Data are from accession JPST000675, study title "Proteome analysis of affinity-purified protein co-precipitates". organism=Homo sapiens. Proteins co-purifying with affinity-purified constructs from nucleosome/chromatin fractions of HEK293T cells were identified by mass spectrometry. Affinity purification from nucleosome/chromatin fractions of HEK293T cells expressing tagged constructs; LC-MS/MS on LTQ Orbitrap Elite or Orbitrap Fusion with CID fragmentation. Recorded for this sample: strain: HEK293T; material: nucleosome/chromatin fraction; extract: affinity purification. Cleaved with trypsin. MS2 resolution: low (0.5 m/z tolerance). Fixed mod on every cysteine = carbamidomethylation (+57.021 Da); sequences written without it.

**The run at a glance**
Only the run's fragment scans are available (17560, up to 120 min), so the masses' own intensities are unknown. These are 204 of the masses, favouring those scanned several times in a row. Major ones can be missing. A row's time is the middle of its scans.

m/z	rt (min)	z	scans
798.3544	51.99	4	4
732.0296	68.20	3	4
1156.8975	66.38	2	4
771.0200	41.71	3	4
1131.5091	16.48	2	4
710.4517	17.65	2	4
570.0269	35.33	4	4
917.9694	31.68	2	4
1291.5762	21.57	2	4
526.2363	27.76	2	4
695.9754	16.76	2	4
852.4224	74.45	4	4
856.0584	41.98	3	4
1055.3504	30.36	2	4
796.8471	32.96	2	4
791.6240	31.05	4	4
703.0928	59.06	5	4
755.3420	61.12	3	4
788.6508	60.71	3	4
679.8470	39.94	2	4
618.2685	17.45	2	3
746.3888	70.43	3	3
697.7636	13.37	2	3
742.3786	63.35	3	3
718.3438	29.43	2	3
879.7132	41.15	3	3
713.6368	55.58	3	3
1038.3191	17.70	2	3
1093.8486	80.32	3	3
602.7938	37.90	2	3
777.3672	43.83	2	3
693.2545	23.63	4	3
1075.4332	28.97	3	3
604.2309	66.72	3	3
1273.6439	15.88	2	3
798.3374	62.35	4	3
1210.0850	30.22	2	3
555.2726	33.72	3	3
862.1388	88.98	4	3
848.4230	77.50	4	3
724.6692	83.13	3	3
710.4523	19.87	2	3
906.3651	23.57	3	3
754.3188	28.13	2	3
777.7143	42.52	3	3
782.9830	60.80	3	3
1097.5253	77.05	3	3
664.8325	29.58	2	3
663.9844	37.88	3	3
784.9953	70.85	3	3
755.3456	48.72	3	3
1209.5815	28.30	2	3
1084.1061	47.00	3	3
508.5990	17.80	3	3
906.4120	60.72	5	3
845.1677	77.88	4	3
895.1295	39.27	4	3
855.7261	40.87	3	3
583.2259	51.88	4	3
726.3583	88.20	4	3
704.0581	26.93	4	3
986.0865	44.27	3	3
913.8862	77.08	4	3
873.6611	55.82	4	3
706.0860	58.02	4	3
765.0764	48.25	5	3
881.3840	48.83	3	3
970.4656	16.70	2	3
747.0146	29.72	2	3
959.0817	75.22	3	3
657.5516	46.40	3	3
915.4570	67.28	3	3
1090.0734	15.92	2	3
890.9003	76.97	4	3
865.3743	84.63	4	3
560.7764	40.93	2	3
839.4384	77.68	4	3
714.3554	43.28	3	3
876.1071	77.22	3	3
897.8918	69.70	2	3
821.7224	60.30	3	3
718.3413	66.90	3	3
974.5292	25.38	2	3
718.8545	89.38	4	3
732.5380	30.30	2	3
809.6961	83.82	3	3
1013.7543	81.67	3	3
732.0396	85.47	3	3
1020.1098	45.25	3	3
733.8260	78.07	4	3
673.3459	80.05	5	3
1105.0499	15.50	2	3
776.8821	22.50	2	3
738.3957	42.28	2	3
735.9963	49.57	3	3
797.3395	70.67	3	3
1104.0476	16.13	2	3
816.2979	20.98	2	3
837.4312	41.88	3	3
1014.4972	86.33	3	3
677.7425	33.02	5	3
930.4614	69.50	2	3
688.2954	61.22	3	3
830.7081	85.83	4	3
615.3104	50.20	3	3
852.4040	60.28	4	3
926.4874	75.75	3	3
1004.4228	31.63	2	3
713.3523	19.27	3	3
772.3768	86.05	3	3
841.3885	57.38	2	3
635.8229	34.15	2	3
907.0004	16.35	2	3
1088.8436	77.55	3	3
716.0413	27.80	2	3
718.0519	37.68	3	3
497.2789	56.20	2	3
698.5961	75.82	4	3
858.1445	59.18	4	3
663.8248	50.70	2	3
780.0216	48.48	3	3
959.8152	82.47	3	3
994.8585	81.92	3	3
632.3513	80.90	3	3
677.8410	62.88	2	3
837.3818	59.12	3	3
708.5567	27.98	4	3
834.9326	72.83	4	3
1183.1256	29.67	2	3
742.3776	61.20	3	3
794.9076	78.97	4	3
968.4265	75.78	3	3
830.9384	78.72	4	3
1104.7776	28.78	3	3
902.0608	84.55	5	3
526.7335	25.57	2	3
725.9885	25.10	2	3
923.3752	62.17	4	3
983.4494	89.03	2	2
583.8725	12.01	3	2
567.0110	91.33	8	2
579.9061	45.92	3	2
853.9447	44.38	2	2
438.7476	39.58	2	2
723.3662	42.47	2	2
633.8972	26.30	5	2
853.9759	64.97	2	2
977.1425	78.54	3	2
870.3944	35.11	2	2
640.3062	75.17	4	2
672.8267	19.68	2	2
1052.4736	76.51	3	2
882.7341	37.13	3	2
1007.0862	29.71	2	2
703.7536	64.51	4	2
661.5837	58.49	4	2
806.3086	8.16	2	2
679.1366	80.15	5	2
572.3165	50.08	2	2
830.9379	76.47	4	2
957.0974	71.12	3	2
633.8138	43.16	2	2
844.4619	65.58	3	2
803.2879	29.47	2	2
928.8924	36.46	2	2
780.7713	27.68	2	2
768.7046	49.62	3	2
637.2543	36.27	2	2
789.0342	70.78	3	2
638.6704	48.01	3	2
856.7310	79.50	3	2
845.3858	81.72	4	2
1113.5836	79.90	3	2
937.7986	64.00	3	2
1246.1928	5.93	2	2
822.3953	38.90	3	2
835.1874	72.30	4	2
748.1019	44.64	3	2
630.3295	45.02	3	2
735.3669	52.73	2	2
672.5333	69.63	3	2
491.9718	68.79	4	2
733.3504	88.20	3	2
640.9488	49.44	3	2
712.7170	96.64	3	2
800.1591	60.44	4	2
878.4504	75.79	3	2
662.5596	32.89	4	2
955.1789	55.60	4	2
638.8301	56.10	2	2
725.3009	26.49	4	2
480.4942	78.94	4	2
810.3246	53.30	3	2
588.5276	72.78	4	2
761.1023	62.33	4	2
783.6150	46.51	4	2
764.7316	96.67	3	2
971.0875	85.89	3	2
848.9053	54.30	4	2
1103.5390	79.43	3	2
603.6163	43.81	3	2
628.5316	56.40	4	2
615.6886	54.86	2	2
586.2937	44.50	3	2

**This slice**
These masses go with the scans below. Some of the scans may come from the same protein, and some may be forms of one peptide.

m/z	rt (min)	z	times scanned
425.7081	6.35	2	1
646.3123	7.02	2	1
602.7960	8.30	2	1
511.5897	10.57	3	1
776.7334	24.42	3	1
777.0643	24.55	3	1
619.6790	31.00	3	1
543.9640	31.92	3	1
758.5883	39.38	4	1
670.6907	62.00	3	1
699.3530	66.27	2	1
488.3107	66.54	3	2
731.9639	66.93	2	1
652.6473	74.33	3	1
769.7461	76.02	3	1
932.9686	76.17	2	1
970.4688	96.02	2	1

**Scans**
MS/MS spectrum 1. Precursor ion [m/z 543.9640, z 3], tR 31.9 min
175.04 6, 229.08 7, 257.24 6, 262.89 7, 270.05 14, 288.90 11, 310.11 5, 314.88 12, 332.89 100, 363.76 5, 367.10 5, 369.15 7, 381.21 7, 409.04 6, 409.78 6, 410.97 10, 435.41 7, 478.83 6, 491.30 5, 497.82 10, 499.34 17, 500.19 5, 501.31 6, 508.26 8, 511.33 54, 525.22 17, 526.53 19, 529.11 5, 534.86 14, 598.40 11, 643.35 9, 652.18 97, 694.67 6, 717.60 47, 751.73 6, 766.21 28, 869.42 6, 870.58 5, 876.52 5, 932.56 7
Rank 1: VPMPSNKDYVVRPK
Match probability: 99%
Source protein: Protein IWS1 homolog (IWS1, Q96ST2)
Peak assignments: 310.11 b3-H2O, 381.21 y6++, 435.41 b8++, 478.83 y12+++, 499.34 y4, 500.19 y4 isotope, 511.33 y13+++, 598.40 y5, 643.35 y11-NH3++ or y11-H2O++, 652.18 y11++, 717.60 y12++, 766.21 y13++, 869.42 b8, 876.52 y7

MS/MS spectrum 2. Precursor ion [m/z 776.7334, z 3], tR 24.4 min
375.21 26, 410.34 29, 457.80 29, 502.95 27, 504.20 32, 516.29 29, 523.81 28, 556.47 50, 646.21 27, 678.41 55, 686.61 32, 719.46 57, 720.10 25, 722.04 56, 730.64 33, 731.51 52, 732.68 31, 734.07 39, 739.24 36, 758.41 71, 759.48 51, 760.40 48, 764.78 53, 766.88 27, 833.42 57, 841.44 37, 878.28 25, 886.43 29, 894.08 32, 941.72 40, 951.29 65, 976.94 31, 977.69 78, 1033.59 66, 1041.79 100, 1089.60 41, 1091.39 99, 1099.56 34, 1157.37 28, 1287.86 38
Rank 1: MNEAAEEDRQLNNQKKPALK as its M+1 isotope
Match probability: 99%
Source protein: Protein IWS1 homolog (IWS1, Q96ST2)
Peak assignments: 375.21 b3, 410.34 y4-H2O, 523.81 b9++, 556.47 y5, 646.21 b6, 719.46 y12++, 758.41 b13++, 841.44 y14++, 886.43 b15++, 941.72 y16++, 976.94 y17++, 1041.79 y18++, 1091.39 b19++, 1157.37 b10-NH3

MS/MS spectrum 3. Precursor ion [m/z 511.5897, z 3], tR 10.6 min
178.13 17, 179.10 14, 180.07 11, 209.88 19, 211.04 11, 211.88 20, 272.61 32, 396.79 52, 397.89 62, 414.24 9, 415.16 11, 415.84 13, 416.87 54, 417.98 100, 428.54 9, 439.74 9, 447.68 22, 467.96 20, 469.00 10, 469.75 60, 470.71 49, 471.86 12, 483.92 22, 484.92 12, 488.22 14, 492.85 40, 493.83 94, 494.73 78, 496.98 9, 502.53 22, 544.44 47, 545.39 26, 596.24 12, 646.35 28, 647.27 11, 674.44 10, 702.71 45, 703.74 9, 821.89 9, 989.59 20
Rank 1: KLTSDEEGEPSGKR
Match probability: 99%
Source protein: RNA polymerase-associated protein LEO1 (LEO1, Q8WVC0)
Peak assignments: 397.89 y11+++, 544.44 y5, 596.24 y11++, 646.35 y12++ or a6, 674.44 b6, 702.71 y13++, 989.59 b9

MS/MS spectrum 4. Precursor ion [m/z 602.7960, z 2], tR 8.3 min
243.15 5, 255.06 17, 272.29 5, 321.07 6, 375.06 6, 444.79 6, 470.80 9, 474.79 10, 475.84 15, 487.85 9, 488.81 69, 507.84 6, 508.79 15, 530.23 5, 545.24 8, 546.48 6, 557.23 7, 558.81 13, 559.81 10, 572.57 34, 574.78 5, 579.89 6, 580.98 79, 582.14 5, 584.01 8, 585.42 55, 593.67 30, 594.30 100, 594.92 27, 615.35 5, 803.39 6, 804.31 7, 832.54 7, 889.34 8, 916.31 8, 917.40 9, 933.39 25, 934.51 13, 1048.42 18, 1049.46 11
Rank 1: RMNSTGGQTPR
Match probability: 99%
Source protein: Protein IWS1 homolog (IWS1, Q96ST2)
Peak assignments: 255.06 y2-NH3, 272.29 y2, 593.67 prec-H2O++, 615.35 y6, 803.39 y8, 804.31 a8, 832.54 b8, 916.31 b9-NH3, 917.40 y9, 933.39 b9, 934.51 b9 isotope, 1048.42 y10, 1049.46 y10 isotope

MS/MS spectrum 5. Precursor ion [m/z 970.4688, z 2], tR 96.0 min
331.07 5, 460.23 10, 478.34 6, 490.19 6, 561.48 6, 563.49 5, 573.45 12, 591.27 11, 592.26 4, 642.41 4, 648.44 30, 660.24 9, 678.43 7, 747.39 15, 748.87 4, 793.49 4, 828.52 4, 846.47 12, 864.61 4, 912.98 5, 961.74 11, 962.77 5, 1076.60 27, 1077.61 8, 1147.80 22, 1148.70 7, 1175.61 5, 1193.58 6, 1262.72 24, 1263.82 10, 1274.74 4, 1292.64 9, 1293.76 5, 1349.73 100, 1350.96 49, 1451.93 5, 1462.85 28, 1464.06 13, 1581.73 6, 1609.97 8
Rank 1: DGGTFISDADDVVSAMIVK
Match probability: 99%
Source protein: Protein IWS1 homolog (IWS1, Q96ST2)
Peak assignments: 331.07 b4, 460.23 b5-H2O, 478.34 b5, 561.48 y5, 563.49 a6, 573.45 b6-H2O, 591.27 b6, 592.26 b6 isotope, 648.44 y6, 660.24 b7-H2O, 678.43 b7, 747.39 y7, 793.49 b8, 828.52 y8-H2O, 846.47 b9-H2O or y8, 864.61 b9, 912.98 y18++, 1076.60 y10, 1077.61 y10 isotope, 1147.80 y11, 1148.70 y11 isotope, 1175.61 b12-H2O, 1193.58 b12, 1262.72 y12, 1263.82 y12 isotope, 1274.74 b13-H2O, 1292.64 b13, 1293.76 b13 isotope, 1349.73 y13, 1462.85 y14, 1581.73 b16, 1609.97 y15

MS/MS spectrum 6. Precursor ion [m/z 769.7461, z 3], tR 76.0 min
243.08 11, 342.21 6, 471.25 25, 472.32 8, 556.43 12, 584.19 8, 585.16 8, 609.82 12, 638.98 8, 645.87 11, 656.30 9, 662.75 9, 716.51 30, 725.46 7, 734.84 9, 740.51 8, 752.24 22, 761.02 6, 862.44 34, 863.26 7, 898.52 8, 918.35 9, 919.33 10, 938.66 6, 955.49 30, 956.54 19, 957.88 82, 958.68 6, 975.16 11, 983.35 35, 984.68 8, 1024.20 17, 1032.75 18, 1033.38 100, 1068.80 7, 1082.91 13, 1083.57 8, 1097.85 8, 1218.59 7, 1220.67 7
Rank 1: IEVEIPKVNTDLGNDLYFVK as its M+1 isotope
Match probability: 60%
Alternative assignments: IEVEIPKVN[Deamidated]TDLGNDLYFVK, 20%
Source protein: RNA polymerase-associated protein LEO1 (LEO1, Q8WVC0)
Peak assignments, taking the likeliest candidate: 243.08 b2, 342.21 b3, 471.25 b4, 472.32 b4 isotope, 556.43 y4, 584.19 b5, 740.51 y13-H2O++, 862.44 y15++, 898.52 y7, 918.35 y16++, 955.49 y8, 956.54 y8 isotope, 957.88 b17++, 983.35 y17++, 1032.75 y18++, 1068.80 y9, 1220.67 b11-H2O

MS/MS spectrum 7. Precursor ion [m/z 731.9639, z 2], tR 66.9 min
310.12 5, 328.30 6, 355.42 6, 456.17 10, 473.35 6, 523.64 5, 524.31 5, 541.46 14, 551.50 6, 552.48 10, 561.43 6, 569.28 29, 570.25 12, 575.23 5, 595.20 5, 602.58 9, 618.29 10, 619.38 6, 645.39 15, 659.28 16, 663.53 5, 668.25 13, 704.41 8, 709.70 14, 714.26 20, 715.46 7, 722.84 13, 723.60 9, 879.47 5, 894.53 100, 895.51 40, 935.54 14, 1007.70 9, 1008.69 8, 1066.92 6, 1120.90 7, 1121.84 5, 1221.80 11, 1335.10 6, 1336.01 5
Rank 1: KLTLLPAVVMHLK
Match probability: 99%
Source protein: Protein IWS1 homolog (IWS1, Q96ST2)
Peak assignments: 456.17 b4, 541.46 a5, 551.50 b5-H2O, 552.48 b5-NH3, 569.28 b5, 570.25 b5 isotope, 602.58 b11++ or y11-H2O++, 668.25 y12++, 722.84 prec-H2O++, 894.53 y8, 895.51 y8 isotope, 935.54 b9, 1007.70 y9, 1066.92 b10, 1120.90 y10, 1121.84 y10 isotope, 1221.80 y11

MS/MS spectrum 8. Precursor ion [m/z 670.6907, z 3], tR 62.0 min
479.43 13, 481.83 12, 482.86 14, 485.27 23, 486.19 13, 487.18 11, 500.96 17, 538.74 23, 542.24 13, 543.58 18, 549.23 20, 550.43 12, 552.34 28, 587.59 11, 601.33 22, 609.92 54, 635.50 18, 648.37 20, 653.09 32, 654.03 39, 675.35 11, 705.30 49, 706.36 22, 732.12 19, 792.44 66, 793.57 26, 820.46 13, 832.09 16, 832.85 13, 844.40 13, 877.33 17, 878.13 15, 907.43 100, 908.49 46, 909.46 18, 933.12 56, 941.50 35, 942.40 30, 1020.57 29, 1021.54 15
Rank 1: KQDLKETFIDSGVMSAIK
Match probability: 99%
Source protein: Protein IWS1 homolog (IWS1, Q96ST2)
Peak assignments: 485.27 b4, 549.23 y5, 552.34 b9++, 609.92 b10++, 648.37 y6, 705.30 y7, 706.36 y7 isotope, 792.44 y8, 793.57 y8 isotope, 907.43 y9, 908.49 y9 isotope, 941.50 y17++, 1020.57 y10, 1021.54 y10 isotope

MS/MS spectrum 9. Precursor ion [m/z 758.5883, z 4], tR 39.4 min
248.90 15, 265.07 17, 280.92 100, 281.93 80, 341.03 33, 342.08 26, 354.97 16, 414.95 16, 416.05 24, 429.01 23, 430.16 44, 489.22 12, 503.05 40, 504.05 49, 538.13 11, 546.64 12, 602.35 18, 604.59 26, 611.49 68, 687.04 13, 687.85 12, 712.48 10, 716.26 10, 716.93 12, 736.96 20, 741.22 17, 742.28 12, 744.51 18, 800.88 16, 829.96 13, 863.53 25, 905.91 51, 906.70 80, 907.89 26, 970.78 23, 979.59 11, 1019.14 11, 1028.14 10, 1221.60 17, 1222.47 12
Rank 1: GHHVTDSENDEPLNLNASDSESEELHR
Match probability: 90%
Source protein: Protein IWS1 homolog (IWS1, Q96ST2)
Peak assignments: 489.22 b9++, 546.64 b10++, 604.59 y16+++, 611.49 b11++, 716.26 b13++ or b7-H2O, 800.88 y14++, 829.96 b15++, 863.53 b8, 905.91 y16++, 970.78 y17++, 1019.14 y18-H2O++, 1028.14 y18++, 1221.60 b11, 1222.47 b11 isotope

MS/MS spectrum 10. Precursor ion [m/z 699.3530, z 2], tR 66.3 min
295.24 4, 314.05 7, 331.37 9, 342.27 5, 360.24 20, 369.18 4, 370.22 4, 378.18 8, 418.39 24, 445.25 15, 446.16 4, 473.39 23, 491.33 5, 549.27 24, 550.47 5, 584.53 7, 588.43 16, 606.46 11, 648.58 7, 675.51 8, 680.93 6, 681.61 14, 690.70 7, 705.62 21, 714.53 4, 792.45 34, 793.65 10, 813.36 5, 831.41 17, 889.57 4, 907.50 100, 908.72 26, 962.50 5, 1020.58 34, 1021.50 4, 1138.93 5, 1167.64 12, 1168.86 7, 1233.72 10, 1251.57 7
Compared with scan 8, the neutral mass is about 612.36 Da lighter. Recurring here: scan 8's y5, y6, y7, y8, y9 and y10.
Rank 1: ETFIDSGVMSAIK
Match probability: 99%
Source protein: Protein IWS1 homolog (IWS1, Q96ST2)
Peak assignments: 331.37 y3, 360.24 b3-H2O, 378.18 b3, 418.39 y4, 445.25 y9-H2O++, 473.39 b4-H2O, 491.33 b4, 549.27 y5, 584.53 y11++, 588.43 b5-H2O, 606.46 b5, 648.58 y6, 675.51 b6-H2O, 705.62 y7, 792.45 y8, 793.65 y8 isotope, 831.41 b8-H2O, 889.57 y9-H2O, 907.50 y9, 962.50 b9-H2O, 1020.58 y10, 1021.50 y10 isotope, 1167.64 y11, 1233.72 b12-H2O

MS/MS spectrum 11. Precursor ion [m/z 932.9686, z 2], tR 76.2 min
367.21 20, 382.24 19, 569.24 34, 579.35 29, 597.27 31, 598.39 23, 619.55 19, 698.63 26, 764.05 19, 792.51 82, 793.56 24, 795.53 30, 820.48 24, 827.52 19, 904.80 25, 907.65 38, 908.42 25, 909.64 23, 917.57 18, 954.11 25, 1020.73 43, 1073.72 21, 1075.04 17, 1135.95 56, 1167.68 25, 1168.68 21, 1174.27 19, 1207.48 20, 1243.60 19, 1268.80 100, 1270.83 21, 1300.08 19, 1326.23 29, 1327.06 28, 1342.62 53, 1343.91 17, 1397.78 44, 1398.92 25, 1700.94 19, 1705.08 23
Against scan 8, the neutral mass is about 145.13 Da lighter. The peaks in common include that scan's y8, y9 and y10.
Rank 1: [Gln->pyro-Glu]-QDLKETFIDSGVMSAIK
Match probability: 90%
Source protein: Protein IWS1 homolog (IWS1, Q96ST2)
Peak assignments: 579.35 b5-H2O, 597.27 b5, 698.63 b6, 792.51 y8, 793.56 y8 isotope, 827.52 b7-H2O, 907.65 y9, 1020.73 y10, 1073.72 b9, 1167.68 y11, 1168.68 y11 isotope, 1268.80 y12, 1397.78 y13, 1398.92 y13 isotope, 1700.94 b16-H2O

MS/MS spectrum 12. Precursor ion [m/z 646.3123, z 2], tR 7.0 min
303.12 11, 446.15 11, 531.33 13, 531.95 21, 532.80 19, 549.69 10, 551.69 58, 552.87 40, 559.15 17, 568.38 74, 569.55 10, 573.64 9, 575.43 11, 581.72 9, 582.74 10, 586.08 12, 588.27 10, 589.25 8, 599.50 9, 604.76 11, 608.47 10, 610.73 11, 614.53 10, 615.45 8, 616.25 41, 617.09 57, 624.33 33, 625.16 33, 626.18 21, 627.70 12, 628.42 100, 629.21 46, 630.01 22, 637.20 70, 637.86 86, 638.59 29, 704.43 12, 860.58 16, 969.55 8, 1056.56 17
Rank 1: GMTREEREQR
Match probability: 99%
Source protein: Protein IWS1 homolog (IWS1, Q96ST2)
Peak assignments: 303.12 y2, 446.15 b4, 575.43 b5, 588.27 y4, 637.20 prec-H2O++, 704.43 b6, 860.58 b7

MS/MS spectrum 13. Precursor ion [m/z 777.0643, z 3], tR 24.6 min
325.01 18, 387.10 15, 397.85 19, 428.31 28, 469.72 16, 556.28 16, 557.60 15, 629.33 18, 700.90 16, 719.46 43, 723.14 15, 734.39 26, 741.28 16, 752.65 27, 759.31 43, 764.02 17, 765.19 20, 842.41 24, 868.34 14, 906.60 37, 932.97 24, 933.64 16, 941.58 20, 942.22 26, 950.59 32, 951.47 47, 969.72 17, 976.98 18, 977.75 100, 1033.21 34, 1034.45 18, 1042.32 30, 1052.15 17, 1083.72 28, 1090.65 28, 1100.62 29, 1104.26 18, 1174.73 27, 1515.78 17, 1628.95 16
Rank 1: MNEAAEEDRQLNNQKKPALK as its M+2 isotope
Match probability: 85%
Alternative assignments: MNEAAEEDRQLNN[Deamidated]QKKPALK as its M+1 isotope, 10%
A deamidated peptide is hard to tell from a heavier isotope of the unmodified one.
Source protein: Protein IWS1 homolog (IWS1, Q96ST2)
Peak assignments, taking the likeliest candidate: 428.31 y4, 556.28 y5, 629.33 b6-NH3, 719.46 y12++, 932.97 y16-NH3++ or y16-H2O++, 941.58 y16++ or b16-H2O++, 950.59 b16++, 976.98 y17++, 1515.78 b13

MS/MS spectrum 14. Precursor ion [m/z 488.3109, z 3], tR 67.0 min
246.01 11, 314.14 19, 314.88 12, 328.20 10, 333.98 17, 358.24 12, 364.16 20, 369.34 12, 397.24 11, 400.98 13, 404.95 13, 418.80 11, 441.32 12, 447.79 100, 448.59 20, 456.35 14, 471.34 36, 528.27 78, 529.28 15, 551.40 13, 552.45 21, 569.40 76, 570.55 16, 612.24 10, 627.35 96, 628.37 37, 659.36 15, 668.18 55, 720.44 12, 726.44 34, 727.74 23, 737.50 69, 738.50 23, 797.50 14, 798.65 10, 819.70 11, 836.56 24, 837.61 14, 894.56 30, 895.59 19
Same neutral mass as scan 7, at another charge and at about the same time. Shared peaks include scan 7's b4, b5, y8 and y12++.
Rank 1: KLTLLPAVVMHLK
Match probability: 99%
Source protein: Protein IWS1 homolog (IWS1, Q96ST2)
Peak assignments: 314.14 y5++, 333.98 b6++, 369.34 b7++, 397.24 y3, 418.80 b8++, 447.79 y8++, 456.35 b4, 528.27 y4, 529.28 y4 isotope, 551.40 b5-H2O, 569.40 b5, 570.55 b5 isotope, 627.35 y5, 628.37 y5 isotope, 668.18 y12++, 726.44 y6, 737.50 b7, 738.50 b7 isotope, 797.50 y7, 836.56 b8, 837.61 b8 isotope, 894.56 y8, 895.59 y8 isotope

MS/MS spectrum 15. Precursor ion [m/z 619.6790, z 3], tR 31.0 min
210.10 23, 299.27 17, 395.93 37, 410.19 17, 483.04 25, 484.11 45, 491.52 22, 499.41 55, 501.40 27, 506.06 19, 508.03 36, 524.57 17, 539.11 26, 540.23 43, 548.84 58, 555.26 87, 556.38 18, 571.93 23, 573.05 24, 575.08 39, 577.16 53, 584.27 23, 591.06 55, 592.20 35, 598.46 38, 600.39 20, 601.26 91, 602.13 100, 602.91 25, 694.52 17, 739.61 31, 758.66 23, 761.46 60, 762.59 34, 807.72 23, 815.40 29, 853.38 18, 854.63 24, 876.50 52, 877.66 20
Compared with scan 1, this peptide measures about 227.14 Da heavier. The peaks in common include that scan's y4, y5 and y7. Shifted by that mass, divided by the ion's charge: that scan's b8++ to 548.84 (b10++ here).
Rank 1: ARVPMPSNKDYVVRPK
Match probability: 99%
Source protein: Protein IWS1 homolog (IWS1, Q96ST2)
Peak assignments: 210.10 b2-H2O, 299.27 a3, 491.52 b9++, 499.41 y4, 548.84 b10++, 555.26 b5, 556.38 b5 isotope, 598.46 y5, 761.46 y6, 762.59 y6 isotope, 807.72 b14++, 815.40 y14++, 853.38 b8, 876.50 y7, 877.66 y7 isotope

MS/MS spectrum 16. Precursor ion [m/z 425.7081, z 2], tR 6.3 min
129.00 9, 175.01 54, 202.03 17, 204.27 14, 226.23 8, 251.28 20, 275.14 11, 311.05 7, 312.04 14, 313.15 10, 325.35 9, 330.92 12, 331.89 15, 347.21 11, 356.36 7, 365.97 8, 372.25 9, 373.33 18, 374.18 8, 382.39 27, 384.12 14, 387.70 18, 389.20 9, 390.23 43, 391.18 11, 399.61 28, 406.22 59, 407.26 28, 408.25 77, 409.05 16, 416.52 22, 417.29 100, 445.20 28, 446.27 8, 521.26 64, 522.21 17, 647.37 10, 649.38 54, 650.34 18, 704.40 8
Rank 1: SNKDMAGK
Match probability: 99%
Source protein: Protein IWS1 homolog (IWS1, Q96ST2)
Peak assignments: 202.03 b2, 204.27 y2, 275.14 y3, 325.35 y6++, 382.39 y7++, 389.20 y4-NH3, 406.22 y4, 445.20 b4, 446.27 b4 isotope, 521.26 y5, 522.21 y5 isotope, 647.37 b6, 649.38 y6, 650.34 y6 isotope, 704.40 b7

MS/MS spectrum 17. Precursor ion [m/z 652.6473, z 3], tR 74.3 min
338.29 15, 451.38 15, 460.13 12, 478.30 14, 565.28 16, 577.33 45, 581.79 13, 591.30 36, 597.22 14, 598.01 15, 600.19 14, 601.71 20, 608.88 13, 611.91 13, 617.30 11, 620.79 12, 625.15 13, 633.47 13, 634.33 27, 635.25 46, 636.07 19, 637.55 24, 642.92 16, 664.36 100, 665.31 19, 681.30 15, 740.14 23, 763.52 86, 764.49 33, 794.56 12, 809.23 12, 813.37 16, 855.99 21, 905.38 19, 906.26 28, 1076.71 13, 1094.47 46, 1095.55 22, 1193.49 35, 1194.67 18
Relative to scan 5, the neutral mass is about 16.00 Da heavier. The peaks in common include that scan's b5, b6 and b12. Moved by the same mass: scan 5's y5 to 577.33, y6 to 664.36, y7 to 763.52.
Rank 1: DGGTFISDADDVVSAM[Oxidation]IVK
Match probability: 90%
Source protein: Protein IWS1 homolog (IWS1, Q96ST2)
Peak assignments: 460.13 b5-H2O, 478.30 b5, 577.33 y5, 591.30 b6, 597.22 b12++, 664.36 y6, 665.31 y6 isotope, 681.30 b14-H2O++, 740.14 y14++, 763.52 y7, 764.49 y7 isotope, 813.37 y15++, 855.99 b17++, 905.38 b18++, 1094.47 b11, 1095.55 b11 isotope, 1193.49 b12, 1194.67 b12 isotope

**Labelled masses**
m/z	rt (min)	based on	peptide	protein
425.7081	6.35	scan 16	SNKDMAGK	IWS1
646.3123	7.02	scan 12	GMTREEREQR	IWS1
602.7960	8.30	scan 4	RMNSTGGQTPR	IWS1
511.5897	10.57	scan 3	KLTSDEEGEPSGKR	LEO1
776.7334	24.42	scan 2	MNEAAEEDRQLNNQKKPALK as its M+1 isotope	IWS1
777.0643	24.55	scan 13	MNEAAEEDRQLNNQKKPALK as its M+2 isotope	IWS1
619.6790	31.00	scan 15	ARVPMPSNKDYVVRPK	IWS1
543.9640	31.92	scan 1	VPMPSNKDYVVRPK	IWS1
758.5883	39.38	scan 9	GHHVTDSENDEPLNLNASDSESEELHR	IWS1
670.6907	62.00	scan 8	KQDLKETFIDSGVMSAIK	IWS1
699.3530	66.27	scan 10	ETFIDSGVMSAIK	IWS1
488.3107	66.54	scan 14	KLTLLPAVVMHLK	IWS1
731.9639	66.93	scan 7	KLTLLPAVVMHLK	IWS1
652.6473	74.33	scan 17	DGGTFISDADDVVSAM[Oxidation]IVK	IWS1
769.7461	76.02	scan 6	IEVEIPKVNTDLGNDLYFVK as its M+1 isotope (modification uncertain)	LEO1
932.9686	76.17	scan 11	[Gln->pyro-Glu]-QDLKETFIDSGVMSAIK	IWS1
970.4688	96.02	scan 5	DGGTFISDADDVVSAMIVK	IWS1

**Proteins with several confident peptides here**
- Scans 1, 2, 4, 5, 7, 8, 9, 10, 11, 12, 13, 14, 15, 16 and 17: 12 peptides of Protein IWS1 homolog (IWS1, Q96ST2). These scans cover residues 63-89, 548-617, 673-680, 698-707, 717-727 and 752-767 of its 819 residues.
- Scans 3 and 6: 2 peptides of RNA polymerase-associated protein LEO1 (LEO1, Q8WVC0). These scans cover residues 358-377 and 627-640 of its 666 residues.